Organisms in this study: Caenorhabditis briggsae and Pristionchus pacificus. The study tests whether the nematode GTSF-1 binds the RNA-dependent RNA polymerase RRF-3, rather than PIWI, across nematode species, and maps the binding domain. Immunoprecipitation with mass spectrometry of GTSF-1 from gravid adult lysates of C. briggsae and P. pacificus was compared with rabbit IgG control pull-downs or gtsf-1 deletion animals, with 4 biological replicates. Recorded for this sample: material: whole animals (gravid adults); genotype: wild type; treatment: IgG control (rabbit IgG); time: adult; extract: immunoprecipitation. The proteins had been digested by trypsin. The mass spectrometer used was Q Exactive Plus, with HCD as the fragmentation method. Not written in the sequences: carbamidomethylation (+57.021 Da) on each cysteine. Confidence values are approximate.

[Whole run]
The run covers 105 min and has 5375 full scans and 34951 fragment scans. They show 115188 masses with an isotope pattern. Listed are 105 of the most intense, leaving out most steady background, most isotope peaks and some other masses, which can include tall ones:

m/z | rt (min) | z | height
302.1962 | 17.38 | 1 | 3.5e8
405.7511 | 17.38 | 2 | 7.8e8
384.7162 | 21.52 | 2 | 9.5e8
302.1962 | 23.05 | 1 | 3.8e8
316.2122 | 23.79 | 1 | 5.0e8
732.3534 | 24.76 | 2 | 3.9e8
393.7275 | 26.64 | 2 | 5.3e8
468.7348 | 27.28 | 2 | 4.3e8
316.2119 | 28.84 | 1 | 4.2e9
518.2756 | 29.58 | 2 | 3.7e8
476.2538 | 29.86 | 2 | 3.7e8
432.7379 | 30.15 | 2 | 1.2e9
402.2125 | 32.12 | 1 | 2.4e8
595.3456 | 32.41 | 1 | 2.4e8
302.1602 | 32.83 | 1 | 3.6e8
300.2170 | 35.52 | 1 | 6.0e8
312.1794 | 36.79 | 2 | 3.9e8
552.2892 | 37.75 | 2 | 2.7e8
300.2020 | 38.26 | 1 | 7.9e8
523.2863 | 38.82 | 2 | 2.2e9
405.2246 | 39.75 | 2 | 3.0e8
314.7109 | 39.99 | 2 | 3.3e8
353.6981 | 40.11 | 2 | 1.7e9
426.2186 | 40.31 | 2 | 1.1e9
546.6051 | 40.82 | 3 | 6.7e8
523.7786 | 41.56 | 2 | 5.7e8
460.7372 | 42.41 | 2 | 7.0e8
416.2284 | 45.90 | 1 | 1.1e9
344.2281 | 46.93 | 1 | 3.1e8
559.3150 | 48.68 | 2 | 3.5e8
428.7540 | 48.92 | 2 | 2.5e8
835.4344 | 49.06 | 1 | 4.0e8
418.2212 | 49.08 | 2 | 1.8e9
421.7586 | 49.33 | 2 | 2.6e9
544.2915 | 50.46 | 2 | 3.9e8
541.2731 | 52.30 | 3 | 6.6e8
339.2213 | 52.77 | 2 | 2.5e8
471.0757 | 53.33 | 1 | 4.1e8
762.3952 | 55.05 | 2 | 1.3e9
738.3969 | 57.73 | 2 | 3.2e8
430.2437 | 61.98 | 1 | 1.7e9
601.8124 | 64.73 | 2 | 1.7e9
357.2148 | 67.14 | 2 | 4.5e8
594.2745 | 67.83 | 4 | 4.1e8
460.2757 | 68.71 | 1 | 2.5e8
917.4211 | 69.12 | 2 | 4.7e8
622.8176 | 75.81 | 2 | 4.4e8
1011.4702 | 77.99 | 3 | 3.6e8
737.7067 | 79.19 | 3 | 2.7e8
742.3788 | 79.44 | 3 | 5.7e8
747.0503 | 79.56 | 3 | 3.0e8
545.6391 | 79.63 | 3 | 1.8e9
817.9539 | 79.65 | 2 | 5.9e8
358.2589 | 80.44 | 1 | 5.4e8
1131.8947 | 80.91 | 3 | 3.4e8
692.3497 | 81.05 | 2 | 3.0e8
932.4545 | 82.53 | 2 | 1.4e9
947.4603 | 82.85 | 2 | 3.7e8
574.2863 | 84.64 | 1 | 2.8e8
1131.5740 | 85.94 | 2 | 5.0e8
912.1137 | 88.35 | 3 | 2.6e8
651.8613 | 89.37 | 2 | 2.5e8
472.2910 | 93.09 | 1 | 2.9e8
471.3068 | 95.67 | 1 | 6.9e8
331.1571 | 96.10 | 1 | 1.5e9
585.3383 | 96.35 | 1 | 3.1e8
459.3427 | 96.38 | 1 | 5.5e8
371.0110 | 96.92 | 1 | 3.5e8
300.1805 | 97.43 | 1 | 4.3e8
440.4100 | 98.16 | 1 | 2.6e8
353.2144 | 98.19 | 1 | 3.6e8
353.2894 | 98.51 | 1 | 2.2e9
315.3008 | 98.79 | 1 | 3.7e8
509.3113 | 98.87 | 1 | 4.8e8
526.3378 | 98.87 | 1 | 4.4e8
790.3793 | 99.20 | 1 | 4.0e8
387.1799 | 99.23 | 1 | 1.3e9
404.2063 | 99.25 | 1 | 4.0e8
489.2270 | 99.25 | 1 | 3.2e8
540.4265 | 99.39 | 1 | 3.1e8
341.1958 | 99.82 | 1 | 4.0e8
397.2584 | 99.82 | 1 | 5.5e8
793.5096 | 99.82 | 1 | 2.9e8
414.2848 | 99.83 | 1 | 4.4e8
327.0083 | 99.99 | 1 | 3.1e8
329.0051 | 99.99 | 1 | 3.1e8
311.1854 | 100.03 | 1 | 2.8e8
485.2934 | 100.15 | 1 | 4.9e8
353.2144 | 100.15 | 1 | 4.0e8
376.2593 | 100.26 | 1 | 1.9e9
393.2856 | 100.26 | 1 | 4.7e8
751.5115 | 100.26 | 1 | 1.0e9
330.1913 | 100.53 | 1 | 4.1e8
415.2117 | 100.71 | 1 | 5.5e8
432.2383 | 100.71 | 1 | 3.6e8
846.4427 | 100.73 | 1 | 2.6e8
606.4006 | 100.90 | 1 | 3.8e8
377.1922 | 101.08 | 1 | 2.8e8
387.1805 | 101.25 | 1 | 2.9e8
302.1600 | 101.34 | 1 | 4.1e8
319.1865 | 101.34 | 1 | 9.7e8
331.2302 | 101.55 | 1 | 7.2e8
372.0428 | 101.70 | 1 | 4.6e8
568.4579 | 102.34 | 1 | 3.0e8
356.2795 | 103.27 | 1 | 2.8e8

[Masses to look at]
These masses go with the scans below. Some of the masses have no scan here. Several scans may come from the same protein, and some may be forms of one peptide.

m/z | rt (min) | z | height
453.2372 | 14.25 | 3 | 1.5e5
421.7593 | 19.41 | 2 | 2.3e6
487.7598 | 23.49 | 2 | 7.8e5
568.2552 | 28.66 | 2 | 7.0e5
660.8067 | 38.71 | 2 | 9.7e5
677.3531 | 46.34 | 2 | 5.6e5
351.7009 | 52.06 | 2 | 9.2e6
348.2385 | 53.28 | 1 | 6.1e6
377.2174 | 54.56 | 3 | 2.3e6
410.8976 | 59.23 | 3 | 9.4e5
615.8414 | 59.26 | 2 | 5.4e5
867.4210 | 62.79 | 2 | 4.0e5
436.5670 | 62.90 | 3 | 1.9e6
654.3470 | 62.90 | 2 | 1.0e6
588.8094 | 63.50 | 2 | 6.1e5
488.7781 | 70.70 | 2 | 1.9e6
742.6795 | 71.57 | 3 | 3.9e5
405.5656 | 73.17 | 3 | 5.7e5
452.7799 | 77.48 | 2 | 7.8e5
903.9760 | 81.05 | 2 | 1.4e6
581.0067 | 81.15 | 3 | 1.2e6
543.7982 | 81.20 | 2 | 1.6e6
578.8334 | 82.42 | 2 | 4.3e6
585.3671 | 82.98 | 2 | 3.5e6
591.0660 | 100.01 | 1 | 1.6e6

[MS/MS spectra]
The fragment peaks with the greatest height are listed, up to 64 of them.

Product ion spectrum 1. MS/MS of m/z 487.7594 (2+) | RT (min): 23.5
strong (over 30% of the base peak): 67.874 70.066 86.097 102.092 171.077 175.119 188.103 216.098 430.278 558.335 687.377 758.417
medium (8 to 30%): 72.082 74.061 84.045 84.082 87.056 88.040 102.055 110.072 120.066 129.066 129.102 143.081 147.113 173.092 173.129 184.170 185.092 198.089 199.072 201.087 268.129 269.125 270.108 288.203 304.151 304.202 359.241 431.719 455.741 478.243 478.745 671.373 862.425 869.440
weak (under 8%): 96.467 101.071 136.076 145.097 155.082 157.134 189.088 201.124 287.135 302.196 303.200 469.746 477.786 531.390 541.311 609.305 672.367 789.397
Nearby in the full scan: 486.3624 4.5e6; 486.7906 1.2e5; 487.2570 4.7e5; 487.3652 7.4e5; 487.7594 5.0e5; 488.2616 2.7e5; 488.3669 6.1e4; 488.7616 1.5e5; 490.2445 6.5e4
Ion assignments:
  74.06 Imm-T
  84.05 Imm-E-H2O
  86.10 Imm-L/I
  87.06 a1
  101.07 Imm-Q
  102.06 Imm-E
  143.08 AA internal
  145.10 TA-CO internal
  155.08 TA-H2O internal
  173.09 TA internal
  175.12 y1
  188.10 a2
  198.09 b2-H2O
  199.07 b2-NH3
  201.09 AE internal
  216.10 b2
  269.13 b3-H2O
  270.11 b3-NH3
  287.14 b3
  288.20 y2
  359.24 y3
  430.28 y4
  478.75 p-NH3++
  541.31 y5-NH3
  558.34 y5
  687.38 y6
  758.42 y7
Leading candidate: NTAEQAAIR selected as M+1 (prob. 0.99)
Source protein: histidine--tRNA ligase (WBGene00106741, A0A2A6CBX5, Pristionchus pacificus)

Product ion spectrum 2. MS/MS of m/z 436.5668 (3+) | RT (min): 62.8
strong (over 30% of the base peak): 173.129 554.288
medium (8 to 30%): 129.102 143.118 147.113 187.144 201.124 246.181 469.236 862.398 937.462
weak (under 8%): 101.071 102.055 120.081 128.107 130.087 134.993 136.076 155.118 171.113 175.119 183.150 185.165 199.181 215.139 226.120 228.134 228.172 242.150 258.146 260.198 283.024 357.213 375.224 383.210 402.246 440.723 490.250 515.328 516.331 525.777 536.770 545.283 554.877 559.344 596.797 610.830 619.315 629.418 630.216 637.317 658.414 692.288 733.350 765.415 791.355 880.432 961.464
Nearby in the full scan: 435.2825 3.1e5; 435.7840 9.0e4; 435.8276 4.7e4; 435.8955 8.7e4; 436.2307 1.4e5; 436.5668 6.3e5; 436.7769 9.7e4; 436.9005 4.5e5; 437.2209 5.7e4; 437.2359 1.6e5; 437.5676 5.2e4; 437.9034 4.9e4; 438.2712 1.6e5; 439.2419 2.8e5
Ion assignments:
  102.06 Imm-E
  120.08 Imm-F
  129.10 y1-H2O
  130.09 y1-NH3
  143.12 LG-CO internal
  147.11 y1
  171.11 LG internal
  173.13 a2
  201.12 b2
  228.13 GLG internal
  228.17 y2-H2O
  246.18 y2
  258.15 b3
  357.21 y3-H2O
  375.22 y3
  383.21 y6++
  440.72 y7++
  469.24 y8++
  490.25 y4
  525.78 y9++
  545.28 y10-H2O++
  554.29 y10++
  610.83 y11++
  619.32 y5-H2O
  637.32 y5
  765.42 y6
  880.43 y7
  937.46 y8
Leading candidate: SLGLGDKFDEVK (prob. 0.99)
Source protein: pyruvate carboxylase (WBGene00118450, A0A2A6BWF1, Pristionchus pacificus)

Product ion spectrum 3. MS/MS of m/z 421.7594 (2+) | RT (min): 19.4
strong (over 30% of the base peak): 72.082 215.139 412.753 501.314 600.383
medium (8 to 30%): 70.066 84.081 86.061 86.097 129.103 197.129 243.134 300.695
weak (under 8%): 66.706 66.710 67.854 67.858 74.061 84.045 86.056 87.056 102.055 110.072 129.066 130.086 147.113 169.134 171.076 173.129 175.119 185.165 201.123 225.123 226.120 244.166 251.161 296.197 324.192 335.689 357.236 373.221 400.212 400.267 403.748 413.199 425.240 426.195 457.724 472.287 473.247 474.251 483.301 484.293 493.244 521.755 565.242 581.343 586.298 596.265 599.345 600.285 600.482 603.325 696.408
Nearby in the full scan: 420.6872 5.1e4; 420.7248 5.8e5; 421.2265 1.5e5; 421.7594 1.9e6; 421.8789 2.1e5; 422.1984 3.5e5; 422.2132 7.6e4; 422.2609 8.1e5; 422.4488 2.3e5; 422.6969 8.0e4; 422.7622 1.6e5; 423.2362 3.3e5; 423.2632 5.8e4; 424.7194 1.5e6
Ion assignments:
  70.07 Imm-P
  72.08 Imm-V
  74.06 Imm-T
  84.05 Imm-E-H2O
  84.08 Imm-K-NH3
  86.10 Imm-L/I
  102.06 a1
  129.10 y1-H2O
  130.09 y1-NH3
  147.11 y1
  173.13 VT-CO internal
  201.12 VT internal
  215.14 a2
  225.12 b2-H2O
  243.13 b2
  244.17 y2
  251.16 y4++
  300.70 y5++
  324.19 b3-H2O
  357.24 y6++
  400.27 y3
  412.75 p-H2O++
  425.24 b4-H2O
  483.30 y4-H2O
  484.29 y4-NH3
  501.31 y4
  581.34 b5-H2O
  600.38 y5
  696.41 b6
Leading candidate: EIVTRPK (prob. 0.99)
Source protein: pyruvate carboxylase (WBGene00118450, A0A2A6BWF1, Pristionchus pacificus)

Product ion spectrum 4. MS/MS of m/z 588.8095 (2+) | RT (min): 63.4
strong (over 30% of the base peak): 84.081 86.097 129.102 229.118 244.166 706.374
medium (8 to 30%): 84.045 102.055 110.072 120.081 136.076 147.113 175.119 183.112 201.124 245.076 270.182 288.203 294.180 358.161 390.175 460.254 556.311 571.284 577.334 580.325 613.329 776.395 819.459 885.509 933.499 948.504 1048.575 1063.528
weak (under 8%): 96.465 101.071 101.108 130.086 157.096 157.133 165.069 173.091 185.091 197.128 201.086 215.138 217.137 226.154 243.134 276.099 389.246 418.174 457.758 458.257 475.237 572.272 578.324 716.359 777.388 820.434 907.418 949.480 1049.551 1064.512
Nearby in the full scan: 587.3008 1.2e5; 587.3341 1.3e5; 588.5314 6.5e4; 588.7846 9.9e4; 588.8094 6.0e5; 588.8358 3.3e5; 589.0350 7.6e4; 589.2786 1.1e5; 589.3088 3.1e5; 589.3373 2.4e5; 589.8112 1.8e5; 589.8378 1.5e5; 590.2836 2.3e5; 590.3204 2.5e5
Ion assignments:
  84.05 Imm-E-H2O
  86.10 Imm-L/I
  102.06 Imm-E
  175.12 y1
  201.12 a2
  229.12 b2
  358.16 b3
  577.33 y5
  706.37 y6
  819.46 y7
  948.50 y8
  1063.53 y9
Leading candidate: LDELESTLTR (prob. 0.99)
Source protein: histidine--tRNA ligase (WBGene00106741, A0A2A6CBX5, Pristionchus pacificus)

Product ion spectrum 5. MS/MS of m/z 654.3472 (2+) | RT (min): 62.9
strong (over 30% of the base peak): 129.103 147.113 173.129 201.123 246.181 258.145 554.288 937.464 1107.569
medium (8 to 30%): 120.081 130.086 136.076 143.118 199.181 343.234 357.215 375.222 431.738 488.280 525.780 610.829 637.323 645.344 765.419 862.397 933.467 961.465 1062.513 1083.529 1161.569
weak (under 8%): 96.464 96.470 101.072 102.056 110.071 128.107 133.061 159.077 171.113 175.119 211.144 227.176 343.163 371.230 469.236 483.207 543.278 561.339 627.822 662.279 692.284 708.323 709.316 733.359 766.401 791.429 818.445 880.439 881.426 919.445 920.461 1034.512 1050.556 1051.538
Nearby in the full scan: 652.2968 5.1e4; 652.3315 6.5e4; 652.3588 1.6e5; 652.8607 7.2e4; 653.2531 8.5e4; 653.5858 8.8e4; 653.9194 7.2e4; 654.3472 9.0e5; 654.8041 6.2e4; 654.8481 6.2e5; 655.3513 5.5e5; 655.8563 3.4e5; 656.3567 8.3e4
Same neutral mass as scan 2, in a different charge state and at about the same time. Recurring here: that scan's y5, y6, y7, y8, y8++, y9++, y10++ and y11++.
Ion assignments:
  102.06 Imm-E
  120.08 Imm-F
  129.10 y1-H2O
  130.09 y1-NH3
  143.12 LG-CO internal
  147.11 y1
  171.11 LG internal
  173.13 a2
  201.12 b2
  246.18 y2
  258.15 b3
  343.16 GLGD internal
  343.23 a4
  357.22 y3-H2O
  371.23 b4
  375.22 y3
  469.24 y8++
  525.78 y9++
  543.28 b6
  554.29 y10++
  610.83 y11++
  637.32 y5
  645.34 p-H2O++
  765.42 y6
  818.45 b8
  880.44 y7
  919.45 y8-H2O
  933.47 b9
  937.46 y8
  1034.51 a10
  1050.56 y9
  1062.51 b10
  1107.57 y10
Leading candidate: SLGLGDKFDEVK (prob. 0.99)
Source protein: pyruvate carboxylase (WBGene00118450, A0A2A6BWF1, Pristionchus pacificus)

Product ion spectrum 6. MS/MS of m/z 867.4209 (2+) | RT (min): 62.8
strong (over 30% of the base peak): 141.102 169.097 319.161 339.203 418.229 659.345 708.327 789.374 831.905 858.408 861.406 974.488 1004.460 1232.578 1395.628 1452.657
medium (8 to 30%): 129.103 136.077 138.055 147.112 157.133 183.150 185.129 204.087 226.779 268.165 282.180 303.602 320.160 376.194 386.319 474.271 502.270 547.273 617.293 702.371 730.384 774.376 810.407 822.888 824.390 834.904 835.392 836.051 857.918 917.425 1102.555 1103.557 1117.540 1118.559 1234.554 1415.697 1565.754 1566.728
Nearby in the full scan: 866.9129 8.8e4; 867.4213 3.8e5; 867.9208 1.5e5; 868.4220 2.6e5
Ion assignments:
  129.10 y1-H2O
  136.08 Imm-Y
  141.10 a2
  147.11 y1
  169.10 b2
  268.17 PLG internal
  282.18 b3
  319.16 y3
  339.20 b4
  418.23 y4
  474.27 a5
  502.27 b5
  547.27 y5
  617.29 b6
  659.35 PLGYDL internal
  730.38 b7
  774.38 y14-H2O++
  789.37 y7
  822.89 y15-H2O++
  831.91 y15++
  858.41 p-H2O++
  917.43 y8
  1004.46 y9
  1117.54 y10
  1232.58 y11
  1395.63 y12
  1415.70 b13
  1452.66 y13
  1565.75 y14
Leading candidate: APLGYDLSQNQEVGDK (prob. 0.99)
Source protein: Dolichyl-diphosphooligosaccharide--protein glycosyltransferase subunit STT3A (WBGene00282031, A0A2A6C579, Pristionchus pacificus)

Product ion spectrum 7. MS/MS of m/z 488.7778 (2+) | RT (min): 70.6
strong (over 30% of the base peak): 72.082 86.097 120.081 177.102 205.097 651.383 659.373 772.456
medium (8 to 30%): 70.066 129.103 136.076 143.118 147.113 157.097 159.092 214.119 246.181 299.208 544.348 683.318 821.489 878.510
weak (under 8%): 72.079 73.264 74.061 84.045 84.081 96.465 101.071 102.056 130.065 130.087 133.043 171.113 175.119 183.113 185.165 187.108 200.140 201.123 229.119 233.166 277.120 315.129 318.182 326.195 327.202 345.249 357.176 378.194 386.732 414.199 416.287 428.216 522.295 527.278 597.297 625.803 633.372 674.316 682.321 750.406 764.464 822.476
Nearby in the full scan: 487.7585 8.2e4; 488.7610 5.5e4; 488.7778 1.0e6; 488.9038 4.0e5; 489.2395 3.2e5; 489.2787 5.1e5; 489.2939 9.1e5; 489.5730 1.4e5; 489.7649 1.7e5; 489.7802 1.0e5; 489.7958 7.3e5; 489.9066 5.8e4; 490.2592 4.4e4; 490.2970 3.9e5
Ion assignments:
  72.08 Imm-V
  84.05 Imm-Q-NH3
  84.08 Imm-K-NH3
  86.10 Imm-L/I
  101.07 Imm-Q
  120.08 Imm-F
  129.10 y1-H2O
  130.09 y1-NH3
  143.12 AV-CO internal
  147.11 y1
  171.11 AV internal
  177.10 a2
  201.12 LD-CO internal
  205.10 b2
  229.12 LD internal
  246.18 y2
  315.13 DQA internal
  318.18 b3
  345.25 y3
  357.18 LDQ internal
  386.73 y7++
  414.20 DQAV internal
  416.29 y4
  428.22 LDQA internal
  544.35 y5
  659.37 y6
  772.46 y7
Leading candidate: GFLDQAVVK (prob. 0.99)
Source protein: Eukaryotic translation initiation factor 3 subunit D (WBGene00114796, A0A2A6CIZ1, Pristionchus pacificus)

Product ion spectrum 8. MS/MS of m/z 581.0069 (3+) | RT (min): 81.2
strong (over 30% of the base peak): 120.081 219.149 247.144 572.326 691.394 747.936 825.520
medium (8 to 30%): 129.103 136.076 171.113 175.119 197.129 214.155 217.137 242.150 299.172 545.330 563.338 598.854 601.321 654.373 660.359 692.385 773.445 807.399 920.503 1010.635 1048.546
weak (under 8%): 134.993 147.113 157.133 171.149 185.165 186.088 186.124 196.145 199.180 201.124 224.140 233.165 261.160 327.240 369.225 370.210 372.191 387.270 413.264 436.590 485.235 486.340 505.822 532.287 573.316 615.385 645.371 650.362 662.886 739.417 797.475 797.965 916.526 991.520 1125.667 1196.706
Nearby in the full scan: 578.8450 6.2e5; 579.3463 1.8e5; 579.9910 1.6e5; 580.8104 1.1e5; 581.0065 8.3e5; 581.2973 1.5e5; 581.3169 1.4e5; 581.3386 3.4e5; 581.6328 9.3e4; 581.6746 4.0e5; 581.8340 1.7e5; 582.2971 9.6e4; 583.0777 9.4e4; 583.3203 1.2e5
Ion assignments:
  120.08 Imm-F
  171.11 LG internal
  175.12 y1
  186.09 GQ internal
  186.12 GK internal
  219.15 a2
  247.14 b2
  299.17 LGQ internal
  370.21 LGQA internal
  372.19 ADGK internal
  387.27 y3
  413.26 y7++
  486.34 y4
  505.82 y9++
  563.34 y10++
  598.85 y11++
  615.39 y5
  654.37 y12-NH3++
  662.89 y12++
  691.39 y13++
  739.42 y14-NH3++
  747.94 y14++
  797.48 y15++
  825.52 y7
  1010.64 y9
  1125.67 y10
  1196.71 y11
Leading candidate: FVLGQADGKPLEVVIR (prob. 0.99)
Source protein: Eukaryotic translation initiation factor 3 subunit D (WBGene00114796, A0A2A6CIZ1, Pristionchus pacificus)

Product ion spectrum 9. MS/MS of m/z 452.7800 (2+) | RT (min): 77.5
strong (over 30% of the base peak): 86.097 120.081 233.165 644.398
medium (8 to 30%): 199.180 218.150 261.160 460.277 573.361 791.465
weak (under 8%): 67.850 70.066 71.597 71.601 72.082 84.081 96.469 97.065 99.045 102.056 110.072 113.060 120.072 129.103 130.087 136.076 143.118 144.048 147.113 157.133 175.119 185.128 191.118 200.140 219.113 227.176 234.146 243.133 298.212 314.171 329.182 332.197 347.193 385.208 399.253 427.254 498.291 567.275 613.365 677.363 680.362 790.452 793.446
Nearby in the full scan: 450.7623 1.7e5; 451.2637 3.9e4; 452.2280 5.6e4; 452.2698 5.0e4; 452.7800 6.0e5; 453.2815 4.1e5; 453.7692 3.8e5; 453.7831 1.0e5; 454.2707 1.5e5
Ion assignments:
  84.08 Imm-K-NH3
  86.10 Imm-L/I
  102.06 Imm-E
  120.08 Imm-F
  129.10 y1-H2O
  130.09 y1-NH3
  147.11 y1
  157.13 AI-CO internal
  185.13 AI internal
  191.12 FA-CO internal
  199.18 II-CO internal
  200.14 y2-H2O
  218.15 y2
  219.11 FA internal
  227.18 II internal
  233.17 a2
  243.13 IE internal
  261.16 b2
  298.21 AII internal
  314.17 IEA internal
  329.18 y3-H2O
  332.20 b3
  347.19 y3
  427.25 AIIE internal
  460.28 y4
  573.36 y5
  644.40 y6
  791.47 y7
Leading candidate: LFAIIEAK (prob. 0.99)
Source protein: histidine--tRNA ligase (WBGene00106741, A0A2A6CBX5, Pristionchus pacificus)

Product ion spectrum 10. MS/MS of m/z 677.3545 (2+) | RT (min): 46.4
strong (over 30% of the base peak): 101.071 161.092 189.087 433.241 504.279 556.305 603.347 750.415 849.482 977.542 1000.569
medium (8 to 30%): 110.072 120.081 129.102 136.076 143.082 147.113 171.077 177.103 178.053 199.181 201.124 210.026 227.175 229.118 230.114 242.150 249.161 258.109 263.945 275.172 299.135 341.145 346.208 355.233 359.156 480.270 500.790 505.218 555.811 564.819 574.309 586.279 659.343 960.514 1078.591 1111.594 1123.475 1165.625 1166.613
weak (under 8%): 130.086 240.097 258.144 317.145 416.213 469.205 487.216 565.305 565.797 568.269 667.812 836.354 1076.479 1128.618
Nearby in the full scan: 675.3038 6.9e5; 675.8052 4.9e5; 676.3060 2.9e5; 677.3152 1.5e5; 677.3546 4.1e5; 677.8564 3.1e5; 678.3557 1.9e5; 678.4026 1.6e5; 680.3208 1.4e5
Ion assignments:
  101.07 Imm-Q
  120.08 Imm-F
  129.10 y1-H2O
  130.09 y1-NH3
  147.11 y1
  161.09 a2
  171.08 b2-H2O
  189.09 b2
  230.11 TQ internal
  258.11 b3-H2O
  258.14 y2-NH3
  275.17 y2
  299.14 STQ-H2O internal
  317.15 STQ internal
  346.21 y3
  359.16 b4-H2O
  416.21 y4-NH3
  433.24 y4
  480.27 y9-H2O++
  487.22 b5-H2O
  504.28 y5
  574.31 y11-H2O++
  586.28 b6-H2O
  603.35 y6
  750.42 y7
  849.48 y8
  960.51 y9-NH3
  977.54 y9
  1078.59 y10
  1165.63 y11
Leading candidate: TSSTQVFVASAQK (prob. 0.99)
Source protein: histidine--tRNA ligase (WBGene00106741, A0A2A6CBX5, Pristionchus pacificus)

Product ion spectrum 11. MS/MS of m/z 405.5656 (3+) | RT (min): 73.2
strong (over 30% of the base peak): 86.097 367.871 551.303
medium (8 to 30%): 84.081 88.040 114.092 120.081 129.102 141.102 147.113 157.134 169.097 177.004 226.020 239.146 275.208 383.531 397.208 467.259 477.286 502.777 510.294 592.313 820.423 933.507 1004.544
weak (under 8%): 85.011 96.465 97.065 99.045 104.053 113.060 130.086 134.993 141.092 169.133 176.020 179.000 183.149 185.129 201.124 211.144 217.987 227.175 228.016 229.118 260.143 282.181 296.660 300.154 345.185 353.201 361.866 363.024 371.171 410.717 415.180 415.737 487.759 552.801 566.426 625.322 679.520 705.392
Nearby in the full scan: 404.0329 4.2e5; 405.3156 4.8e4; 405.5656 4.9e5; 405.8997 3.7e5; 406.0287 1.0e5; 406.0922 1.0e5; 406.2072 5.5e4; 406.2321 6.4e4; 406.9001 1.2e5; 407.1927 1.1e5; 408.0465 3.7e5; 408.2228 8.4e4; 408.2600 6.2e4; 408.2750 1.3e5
Ion assignments:
  84.08 Imm-K-NH3
  86.10 Imm-L/I
  88.04 Imm-D
  104.05 Imm-M
  129.10 y1-H2O
  130.09 y1-NH3
  141.10 PA-CO internal
  147.11 y1
  157.13 AL-CO internal
  169.10 PA internal
  183.15 a2
  185.13 AL internal
  201.12 LD-CO internal
  211.14 b2
  229.12 LD internal
  239.15 y4++
  260.14 MK internal
  275.21 y2
  282.18 b3
  296.66 y5++
  300.15 ALD internal
  353.20 y6++
  367.87 y10+++
  397.21 PALD internal
  410.72 y7++
  415.18 DLDA internal
  467.26 y8++
  477.29 y4
  502.78 y9++
  510.29 b5
  551.30 y10++
  592.31 y5
  625.32 PALDLD internal
  705.39 y6
  820.42 y7
  933.51 y8
  1004.54 y9
Leading candidate: LPALDLDAMKK (prob. 0.99)
Source protein: pyruvate carboxylase (WBGene00118450, A0A2A6BWF1, Pristionchus pacificus)

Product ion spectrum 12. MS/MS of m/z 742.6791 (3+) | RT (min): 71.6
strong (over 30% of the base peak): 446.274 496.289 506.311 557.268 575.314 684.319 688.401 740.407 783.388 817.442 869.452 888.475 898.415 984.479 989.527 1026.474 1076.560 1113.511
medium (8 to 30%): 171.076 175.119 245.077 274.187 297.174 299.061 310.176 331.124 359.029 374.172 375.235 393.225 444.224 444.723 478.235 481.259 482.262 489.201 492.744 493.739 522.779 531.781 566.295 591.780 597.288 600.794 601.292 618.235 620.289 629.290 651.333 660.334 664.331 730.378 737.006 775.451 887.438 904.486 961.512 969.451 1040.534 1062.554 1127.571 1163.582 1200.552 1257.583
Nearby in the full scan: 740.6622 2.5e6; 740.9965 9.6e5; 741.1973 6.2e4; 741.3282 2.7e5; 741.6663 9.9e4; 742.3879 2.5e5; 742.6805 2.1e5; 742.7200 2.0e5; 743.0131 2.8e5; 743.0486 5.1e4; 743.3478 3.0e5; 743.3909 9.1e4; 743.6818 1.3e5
Ion assignments:
  245.08 ED internal
  297.17 b5++
  310.18 y2
  331.12 SGAD internal
  374.17 PFE internal
  482.26 y4
  489.20 PFED internal
  492.74 b8++
  496.29 b4
  557.27 b9++
  591.78 b10-H2O++
  597.29 y5
  620.29 b11-H2O++
  629.29 b11++
  684.32 y6
  737.01 p-NH3+++
  740.41 b6
  783.39 y7
  869.45 b7
  898.42 y8
  969.45 y9
  984.48 b8
  1026.47 y10
  1113.51 b9
  1200.55 b10
  1257.58 b11
Leading candidate: RPEIPFEDESGADVSDTAYK (prob. 0.99)
Source protein: Eukaryotic translation initiation factor 3 subunit D (WBGene00114796, A0A2A6CIZ1, Pristionchus pacificus)

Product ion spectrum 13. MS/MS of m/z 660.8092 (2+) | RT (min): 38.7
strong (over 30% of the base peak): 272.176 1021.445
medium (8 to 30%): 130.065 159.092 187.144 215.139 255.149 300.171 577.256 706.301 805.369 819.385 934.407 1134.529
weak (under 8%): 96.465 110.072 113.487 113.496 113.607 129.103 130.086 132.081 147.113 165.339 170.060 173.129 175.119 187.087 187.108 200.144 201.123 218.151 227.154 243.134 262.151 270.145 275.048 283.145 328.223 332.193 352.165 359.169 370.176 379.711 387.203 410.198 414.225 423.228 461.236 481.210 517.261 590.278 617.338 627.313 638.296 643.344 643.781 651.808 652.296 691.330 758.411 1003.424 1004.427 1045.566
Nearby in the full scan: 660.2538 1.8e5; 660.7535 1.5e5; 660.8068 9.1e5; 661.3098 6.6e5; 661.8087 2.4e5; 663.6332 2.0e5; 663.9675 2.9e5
Ion assignments:
  129.10 y1-H2O
  130.09 y1-NH3
  147.11 y1
  159.09 Imm-W
  201.12 y2-NH3
  218.15 y2
  272.18 a2
  300.17 b2
  332.19 y3
  387.20 b3
  461.24 y4
  590.28 y5
  651.81 p-H2O++
  652.30 p-NH3++
  691.33 y6
  805.37 y7
  934.41 y8
  1003.42 y9-H2O
  1021.45 y9
  1134.53 y10
Leading candidate: WISENTEENAK (prob. 0.99)
Source protein: Dolichyl-diphosphooligosaccharide--protein glycosyltransferase subunit STT3A (WBGene00282031, A0A2A6C579, Pristionchus pacificus)

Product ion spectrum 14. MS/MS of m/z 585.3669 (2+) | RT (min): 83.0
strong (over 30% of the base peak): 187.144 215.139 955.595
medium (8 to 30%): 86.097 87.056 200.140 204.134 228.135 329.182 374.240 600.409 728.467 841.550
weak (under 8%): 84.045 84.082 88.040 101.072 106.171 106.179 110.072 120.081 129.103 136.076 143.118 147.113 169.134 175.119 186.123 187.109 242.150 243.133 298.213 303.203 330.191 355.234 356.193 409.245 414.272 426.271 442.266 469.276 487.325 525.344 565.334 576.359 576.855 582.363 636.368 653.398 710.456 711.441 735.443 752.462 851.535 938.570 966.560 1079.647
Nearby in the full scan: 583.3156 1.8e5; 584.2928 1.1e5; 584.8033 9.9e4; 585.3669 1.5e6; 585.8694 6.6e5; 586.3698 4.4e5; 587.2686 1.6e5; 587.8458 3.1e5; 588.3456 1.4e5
Ion assignments:
  84.05 Imm-Q-NH3
  84.08 Imm-K-NH3
  86.10 Imm-L/I
  87.06 Imm-N
  101.07 Imm-Q
  129.10 y1-H2O
  147.11 y1
  186.12 y2-H2O
  187.11 y2-NH3
  187.14 a2
  200.14 LN-CO internal
  204.13 y2
  215.14 b2
  228.14 LN internal
  242.15 IQ internal
  298.21 LLA internal
  303.20 y3
  329.18 b3
  355.23 IQL internal
  356.19 NIQ internal
  374.24 y4
  414.27 a4
  426.27 QLLA internal
  442.27 b4
  469.28 LNIQ internal
  487.33 y5
  576.36 p-H2O++
  576.86 p-NH3++
  600.41 y6
  711.44 y7-NH3
  728.47 y7
  841.55 y8
  938.57 y9-NH3
  955.60 y9
Leading candidate: TLNIQLLAVGK (prob. 0.99)
Source protein: pyruvate carboxylase (WBGene00118450, A0A2A6BWF1, Pristionchus pacificus)

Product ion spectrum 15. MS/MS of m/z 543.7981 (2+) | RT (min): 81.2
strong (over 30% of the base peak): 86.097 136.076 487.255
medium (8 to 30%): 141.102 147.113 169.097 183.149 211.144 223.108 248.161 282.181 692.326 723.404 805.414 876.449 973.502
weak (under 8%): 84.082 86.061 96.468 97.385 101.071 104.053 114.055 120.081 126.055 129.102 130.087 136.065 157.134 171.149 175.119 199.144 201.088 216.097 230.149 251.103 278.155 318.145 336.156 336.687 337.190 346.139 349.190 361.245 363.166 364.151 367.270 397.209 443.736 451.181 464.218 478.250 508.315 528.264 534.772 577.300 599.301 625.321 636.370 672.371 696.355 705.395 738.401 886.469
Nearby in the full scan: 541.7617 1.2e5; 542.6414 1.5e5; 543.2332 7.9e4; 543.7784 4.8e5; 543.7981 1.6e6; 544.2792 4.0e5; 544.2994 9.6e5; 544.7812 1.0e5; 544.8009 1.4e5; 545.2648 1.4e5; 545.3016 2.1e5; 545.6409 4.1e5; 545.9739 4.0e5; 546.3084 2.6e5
Compared with scan 11, this peptide measures about 128.09 Da lighter. Recurring here: scan 11's b2, b3 and y1. Moved by the same mass: that scan's y4 to 349.19 (y3 here), y5 to 464.22 (y4 here), y6 to 577.30 (y5 here), y7 to 692.33 (y6 here), y8 to 805.41 (y7 here).
Ion assignments:
  84.08 Imm-K-NH3
  86.10 Imm-L/I
  104.05 Imm-M
  129.10 y1-H2O
  130.09 y1-NH3
  141.10 PA-CO internal
  147.11 y1
  169.10 PA internal
  183.15 a2
  211.14 b2
  278.16 y2
  282.18 b3
  349.19 y3
  397.21 PALD internal
  464.22 y4
  478.25 y9-H2O++
  487.26 y9++
  577.30 y5
  625.32 PALDLD internal
  692.33 y6
  738.40 b7
  805.41 y7
  876.45 y8
  973.50 y9
Leading candidate: LPALDLDAMK (prob. 0.99)
Source protein: pyruvate carboxylase (WBGene00118450, A0A2A6BWF1, Pristionchus pacificus)

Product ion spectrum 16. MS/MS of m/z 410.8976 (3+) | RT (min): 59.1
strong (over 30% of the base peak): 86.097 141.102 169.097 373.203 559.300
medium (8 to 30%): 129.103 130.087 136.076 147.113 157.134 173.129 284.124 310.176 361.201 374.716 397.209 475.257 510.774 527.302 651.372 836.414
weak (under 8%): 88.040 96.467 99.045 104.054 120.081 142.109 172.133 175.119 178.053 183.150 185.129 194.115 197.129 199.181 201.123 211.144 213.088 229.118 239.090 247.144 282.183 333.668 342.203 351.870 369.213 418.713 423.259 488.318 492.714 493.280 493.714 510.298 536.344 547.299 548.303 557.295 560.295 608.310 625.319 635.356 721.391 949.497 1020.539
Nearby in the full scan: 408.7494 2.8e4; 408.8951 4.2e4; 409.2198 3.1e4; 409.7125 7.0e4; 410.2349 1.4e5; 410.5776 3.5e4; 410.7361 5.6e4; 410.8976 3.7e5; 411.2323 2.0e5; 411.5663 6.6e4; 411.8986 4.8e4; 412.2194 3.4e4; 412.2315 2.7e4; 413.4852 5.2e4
Compared with scan 11, the neutral mass is about 16.00 Da heavier. Shared peaks include scan 11's b2, b3, b5 and y1. Moved by the same mass, divided by the ion's charge: scan 11's y4 to 493.28, y4++ to 247.14, y5 to 608.31, y6 to 721.39, y6++ to 361.20.
Ion assignments:
  86.10 Imm-L/I
  88.04 Imm-D
  104.05 Imm-M
  129.10 y1-H2O
  130.09 y1-NH3
  141.10 PA-CO internal
  147.11 y1
  157.13 AL-CO internal
  169.10 PA internal
  183.15 a2
  185.13 AL internal
  201.12 LD-CO internal
  211.14 b2
  229.12 LD internal
  247.14 y4++
  282.18 b3
  342.20 LDL internal
  361.20 y6++
  373.20 y10+++
  397.21 PALD internal
  418.71 y7++
  475.26 y8++
  493.28 y4
  510.30 b5
  510.77 y9++
  527.30 y10-CH4SO++
  559.30 y10++
  608.31 y5
  625.32 PALDLD internal
  721.39 y6
  836.41 y7
  949.50 y8
  1020.54 y9
Leading candidate: LPALDLDAM(+15.99)KK (prob. 0.99)
Source protein: pyruvate carboxylase (WBGene00118450, A0A2A6BWF1, Pristionchus pacificus)

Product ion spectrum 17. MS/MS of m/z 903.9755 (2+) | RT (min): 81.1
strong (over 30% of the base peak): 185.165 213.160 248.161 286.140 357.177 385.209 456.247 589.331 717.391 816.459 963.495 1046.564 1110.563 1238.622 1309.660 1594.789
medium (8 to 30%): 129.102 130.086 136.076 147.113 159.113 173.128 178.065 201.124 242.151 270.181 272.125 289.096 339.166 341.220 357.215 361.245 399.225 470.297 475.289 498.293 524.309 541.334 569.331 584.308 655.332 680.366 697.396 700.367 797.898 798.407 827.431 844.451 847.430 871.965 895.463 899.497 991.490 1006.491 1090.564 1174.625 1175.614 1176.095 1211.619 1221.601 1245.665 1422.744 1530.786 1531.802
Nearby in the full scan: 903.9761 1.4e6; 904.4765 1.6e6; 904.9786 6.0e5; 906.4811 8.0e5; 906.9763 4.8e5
Ion assignments:
  129.10 y1-H2O
  130.09 y1-NH3
  147.11 y1
  185.17 a2
  213.16 b2
  248.16 y2
  270.18 b3
  272.13 VGD internal
  286.14 GDL internal
  357.18 GDLA internal
  357.22 a4
  361.25 y3
  385.21 b4
  470.30 a5
  475.29 y4
  498.29 b5
  541.33 a6
  569.33 b6
  589.33 y5
  655.33 y11++
  680.37 b7-NH3
  697.40 b7
  700.37 y6-NH3
  717.39 y6
  797.90 y14++
  816.46 y7
  827.43 b8-NH3
  844.45 b8
  847.43 y15++
  895.46 p-NH3++
  899.50 y8-CH4SO
  963.50 y8
  991.49 b9
  1046.56 y9-CH4SO
  1090.56 b10
  1110.56 y9
  1174.63 y10-CH4SO
  1221.60 y10-NH3
  1238.62 y10
  1245.67 y11-CH4SO
  1309.66 y11
  1422.74 y12
  1530.79 y14-CH4SO
  1531.80 y14-CH4SO isotope
  1594.79 y14
Leading candidate: IVGDLAQFM(+15.99)VQNNLTK (prob. 0.99)
Source protein: pyruvate carboxylase (WBGene00118450, A0A2A6BWF1, Pristionchus pacificus)

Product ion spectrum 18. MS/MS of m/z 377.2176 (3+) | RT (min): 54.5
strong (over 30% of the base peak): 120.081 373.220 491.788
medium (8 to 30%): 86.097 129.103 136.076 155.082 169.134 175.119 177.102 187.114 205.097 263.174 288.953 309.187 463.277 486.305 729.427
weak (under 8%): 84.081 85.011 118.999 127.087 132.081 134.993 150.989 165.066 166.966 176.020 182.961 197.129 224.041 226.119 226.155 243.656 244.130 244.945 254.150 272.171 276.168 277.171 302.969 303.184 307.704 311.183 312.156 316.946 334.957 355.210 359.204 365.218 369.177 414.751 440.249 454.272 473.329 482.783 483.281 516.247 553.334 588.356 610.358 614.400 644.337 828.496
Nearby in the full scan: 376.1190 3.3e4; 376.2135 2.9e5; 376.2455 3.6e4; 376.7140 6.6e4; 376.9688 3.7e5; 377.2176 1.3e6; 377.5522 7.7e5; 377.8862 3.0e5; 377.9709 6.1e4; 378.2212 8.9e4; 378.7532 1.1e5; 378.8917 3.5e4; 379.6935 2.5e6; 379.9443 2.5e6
Ion assignments:
  84.08 Imm-K-NH3
  86.10 Imm-L/I
  120.08 Imm-F
  127.09 GP-CO internal
  155.08 GP internal
  169.13 PV-CO internal
  175.12 y1
  177.10 a2
  187.11 y3++
  197.13 PV internal
  205.10 b2
  243.66 y4++
  244.13 DK internal
  254.15 GPV internal
  276.17 y2
  307.70 y5++
  309.19 y8+++
  312.16 PVD internal
  355.21 y3-H2O
  365.22 y6++
  369.18 GPVD internal
  373.22 y3
  414.75 y7++
  440.25 PVDK internal
  454.27 y8-H2O++
  463.28 y8++
  482.78 y9-H2O++
  483.28 y9-H2O++ isotope
  486.31 y4
  491.79 y9++
  516.25 b5
  553.33 PVDKL internal
  614.40 y5
  644.34 b6
  729.43 y6
  828.50 y7
Leading candidate: FGPVDKLPTR (prob. 0.99)
Source protein: pyruvate carboxylase (WBGene00118450, A0A2A6BWF1, Pristionchus pacificus)

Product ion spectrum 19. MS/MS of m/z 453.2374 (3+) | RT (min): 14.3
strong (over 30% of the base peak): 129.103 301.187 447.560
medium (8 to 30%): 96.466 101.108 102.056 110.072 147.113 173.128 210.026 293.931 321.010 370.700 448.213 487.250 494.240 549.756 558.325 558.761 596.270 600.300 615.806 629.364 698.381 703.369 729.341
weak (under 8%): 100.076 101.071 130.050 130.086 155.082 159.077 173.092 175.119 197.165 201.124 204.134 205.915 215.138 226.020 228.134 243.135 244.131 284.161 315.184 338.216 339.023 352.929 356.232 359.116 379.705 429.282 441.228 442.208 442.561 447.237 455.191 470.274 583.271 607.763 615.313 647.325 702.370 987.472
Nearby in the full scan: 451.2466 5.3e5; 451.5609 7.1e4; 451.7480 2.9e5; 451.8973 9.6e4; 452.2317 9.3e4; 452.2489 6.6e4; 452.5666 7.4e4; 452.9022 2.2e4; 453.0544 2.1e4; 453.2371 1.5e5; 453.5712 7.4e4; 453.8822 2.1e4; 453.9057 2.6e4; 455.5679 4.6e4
Ion assignments:
  101.11 a1
  102.06 Imm-E
  129.10 y1-H2O
  130.09 y1-NH3
  147.11 y1
  155.08 PG internal
  204.13 y2
  215.14 LE-CO internal
  243.14 LE internal
  284.16 y3-NH3
  301.19 y3
  315.18 y6++
  370.70 y7-H2O++
  379.71 y7++
  429.28 y4
  447.24 p-H2O+++
  447.56 p-NH3+++
  494.24 y10++
  549.76 y11-H2O++
  558.33 y5
  558.76 y11++
  583.27 b6-NH3
  600.30 b6
  629.36 y6
  729.34 b7
  987.47 y10
Leading candidate: KLEGGDEAEKPGK (prob. 0.99)
Source protein: histidine--tRNA ligase (WBGene00106741, A0A2A6CBX5, Pristionchus pacificus)

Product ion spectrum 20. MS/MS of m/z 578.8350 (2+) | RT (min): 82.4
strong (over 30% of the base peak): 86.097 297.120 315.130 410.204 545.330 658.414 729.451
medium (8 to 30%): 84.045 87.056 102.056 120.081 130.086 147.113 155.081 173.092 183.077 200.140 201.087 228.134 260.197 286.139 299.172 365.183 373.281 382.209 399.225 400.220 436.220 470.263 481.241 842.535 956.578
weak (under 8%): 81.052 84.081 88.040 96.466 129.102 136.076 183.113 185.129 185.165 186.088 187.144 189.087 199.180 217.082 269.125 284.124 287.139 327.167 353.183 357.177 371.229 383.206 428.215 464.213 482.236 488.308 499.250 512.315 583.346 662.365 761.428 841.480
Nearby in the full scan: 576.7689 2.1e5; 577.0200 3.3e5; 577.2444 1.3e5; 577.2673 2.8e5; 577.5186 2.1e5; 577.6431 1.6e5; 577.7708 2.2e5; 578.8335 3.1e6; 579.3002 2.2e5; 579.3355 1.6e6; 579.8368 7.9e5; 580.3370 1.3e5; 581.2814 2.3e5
Ion assignments:
  84.05 Imm-E-H2O
  84.08 Imm-K-NH3
  86.10 Imm-L/I
  87.06 Imm-N
  88.04 Imm-D
  102.06 a1
  129.10 y1-H2O
  130.09 y1-NH3
  147.11 y1
  173.09 a2
  183.08 b2-H2O
  185.13 LA internal
  186.09 AN internal
  200.14 NL-CO internal
  201.09 b2
  228.13 NL internal
  260.20 y2
  286.14 LGD internal
  287.14 a3
  297.12 b3-H2O
  299.17 ANL internal
  315.13 b3
  357.18 ALGD internal
  373.28 y3
  399.23 LGDL internal
  400.22 a4
  410.20 b4-H2O
  428.22 b4
  481.24 b5-H2O
  488.31 y4
  499.25 b5
  545.33 y5
  658.41 y6
  729.45 y7
  842.54 y8
  956.58 y9
Leading candidate: EANLALGDLIK (prob. 0.80); EANLALGDIIK (prob. 0.20)
Mass alone cannot separate the I and L versions.
Source protein: pyruvate carboxylase (WBGene00118450, A0A2A6BWF1, Pristionchus pacificus)

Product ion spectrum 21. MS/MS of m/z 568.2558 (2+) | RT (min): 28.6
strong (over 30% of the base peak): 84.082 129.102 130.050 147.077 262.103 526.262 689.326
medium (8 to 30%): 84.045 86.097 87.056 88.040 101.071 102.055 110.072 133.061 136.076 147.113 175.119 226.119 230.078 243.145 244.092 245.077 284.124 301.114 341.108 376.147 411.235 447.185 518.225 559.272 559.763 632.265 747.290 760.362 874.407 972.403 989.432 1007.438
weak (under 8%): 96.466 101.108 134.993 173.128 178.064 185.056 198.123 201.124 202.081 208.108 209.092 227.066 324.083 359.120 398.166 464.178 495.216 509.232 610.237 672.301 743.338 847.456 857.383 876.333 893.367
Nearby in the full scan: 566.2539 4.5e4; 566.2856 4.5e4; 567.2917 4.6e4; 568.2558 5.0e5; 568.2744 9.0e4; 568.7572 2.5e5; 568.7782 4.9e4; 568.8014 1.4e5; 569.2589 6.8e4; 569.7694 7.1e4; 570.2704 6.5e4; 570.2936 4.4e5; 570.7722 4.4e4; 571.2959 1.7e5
Ion assignments:
  84.05 Imm-Q-NH3
  84.08 Imm-K-NH3
  87.06 Imm-N
  88.04 Imm-D
  101.07 Imm-Q
  101.11 a1
  130.05 y1-NH3
  136.08 Imm-Y
  147.08 y1
  202.08 ND-CO internal
  226.12 b2-NH3
  230.08 ND internal
  243.15 b2
  244.09 y2-H2O
  245.08 y2-NH3
  262.10 y2
  284.12 PAD internal
  301.11 AND internal
  359.12 y3-NH3
  376.15 y3
  398.17 NPAD internal
  411.24 b4
  447.19 y4
  464.18 DYAN internal
  495.22 b9++
  509.23 b5-NH3
  518.23 PADYA internal
  526.26 b5
  632.27 PADYAN internal
  672.30 b6-NH3
  689.33 b6
  743.34 b7-NH3
  760.36 b7
  857.38 b8-NH3
  874.41 b8
  876.33 y8-NH3
  893.37 y8
  972.40 b9-NH3
  989.43 b9
Leading candidate: KNPADYANDQ (prob. 0.99)
Source protein: Eukaryotic translation initiation factor 3 subunit D (WBGene00114796, A0A2A6CIZ1, Pristionchus pacificus)

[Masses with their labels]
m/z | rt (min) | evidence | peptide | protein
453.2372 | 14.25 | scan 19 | KLEGGDEAEKPGK | histidine--tRNA ligase (A0A2A6CBX5)
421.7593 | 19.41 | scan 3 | EIVTRPK | pyruvate carboxylase (A0A2A6BWF1)
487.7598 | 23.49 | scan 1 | NTAEQAAIR selected as M+1 | histidine--tRNA ligase (A0A2A6CBX5)
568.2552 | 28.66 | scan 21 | KNPADYANDQ | Eukaryotic translation initiation factor 3 subunit D (A0A2A6CIZ1)
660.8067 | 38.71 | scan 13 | WISENTEENAK | Dolichyl-diphosphooligosaccharide--protein glycosyltransferase subunit STT3A (A0A2A6C579)
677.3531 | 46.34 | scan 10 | TSSTQVFVASAQK | histidine--tRNA ligase (A0A2A6CBX5)
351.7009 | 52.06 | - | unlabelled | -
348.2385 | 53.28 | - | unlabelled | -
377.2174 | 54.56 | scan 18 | FGPVDKLPTR | pyruvate carboxylase (A0A2A6BWF1)
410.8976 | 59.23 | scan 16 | LPALDLDAM(+15.99)KK | pyruvate carboxylase (A0A2A6BWF1)
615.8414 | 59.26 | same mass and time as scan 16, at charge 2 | LPALDLDAM(+15.99)KK | pyruvate carboxylase (A0A2A6BWF1)
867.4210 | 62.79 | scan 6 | APLGYDLSQNQEVGDK | Dolichyl-diphosphooligosaccharide--protein glycosyltransferase subunit STT3A (A0A2A6C579)
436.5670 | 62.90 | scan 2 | SLGLGDKFDEVK | pyruvate carboxylase (A0A2A6BWF1)
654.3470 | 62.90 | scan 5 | SLGLGDKFDEVK | pyruvate carboxylase (A0A2A6BWF1)
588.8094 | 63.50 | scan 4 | LDELESTLTR | histidine--tRNA ligase (A0A2A6CBX5)
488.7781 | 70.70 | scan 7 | GFLDQAVVK | Eukaryotic translation initiation factor 3 subunit D (A0A2A6CIZ1)
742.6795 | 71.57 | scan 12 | RPEIPFEDESGADVSDTAYK | Eukaryotic translation initiation factor 3 subunit D (A0A2A6CIZ1)
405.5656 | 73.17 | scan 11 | LPALDLDAMKK | pyruvate carboxylase (A0A2A6BWF1)
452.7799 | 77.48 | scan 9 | LFAIIEAK | histidine--tRNA ligase (A0A2A6CBX5)
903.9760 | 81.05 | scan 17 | IVGDLAQFM(+15.99)VQNNLTK | pyruvate carboxylase (A0A2A6BWF1)
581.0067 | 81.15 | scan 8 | FVLGQADGKPLEVVIR | Eukaryotic translation initiation factor 3 subunit D (A0A2A6CIZ1)
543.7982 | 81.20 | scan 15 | LPALDLDAMK | pyruvate carboxylase (A0A2A6BWF1)
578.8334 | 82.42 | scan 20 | EANLALGDLIK (I or L uncertain) | pyruvate carboxylase (A0A2A6BWF1)
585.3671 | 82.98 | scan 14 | TLNIQLLAVGK | pyruvate carboxylase (A0A2A6BWF1)
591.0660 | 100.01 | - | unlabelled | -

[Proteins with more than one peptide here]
- Scans 1, 4, 9, 10 and 19: 5 peptides of histidine--tRNA ligase (WBGene00106741, A0A2A6CBX5, Pristionchus pacificus). These scans cover residues 53-65, 410-439 and 466-475 of its 479 residues.
- Scans 2, 3, 5, 11, 14, 15, 16, 17, 18 and 20: 8 peptides of pyruvate carboxylase (WBGene00118450, A0A2A6BWF1, Pristionchus pacificus). These scans cover residues 1512-1523, 1528-1538, 1545-1560, 1614-1624, 1659-1668, 1706-1716 and 1746-1752 of its 1828 residues.
- Scans 6 and 13: 2 peptides of Dolichyl-diphosphooligosaccharide--protein glycosyltransferase subunit STT3A (WBGene00282031, A0A2A6C579, Pristionchus pacificus). These scans cover residues 643-653 and 788-803 of its 835 residues.
- Scans 7, 8, 12 and 21: 4 peptides of Eukaryotic translation initiation factor 3 subunit D (WBGene00114796, A0A2A6CIZ1, Pristionchus pacificus). These scans cover residues 36-44, 81-90, 1345-1364 and 1368-1383 of its 1552 residues.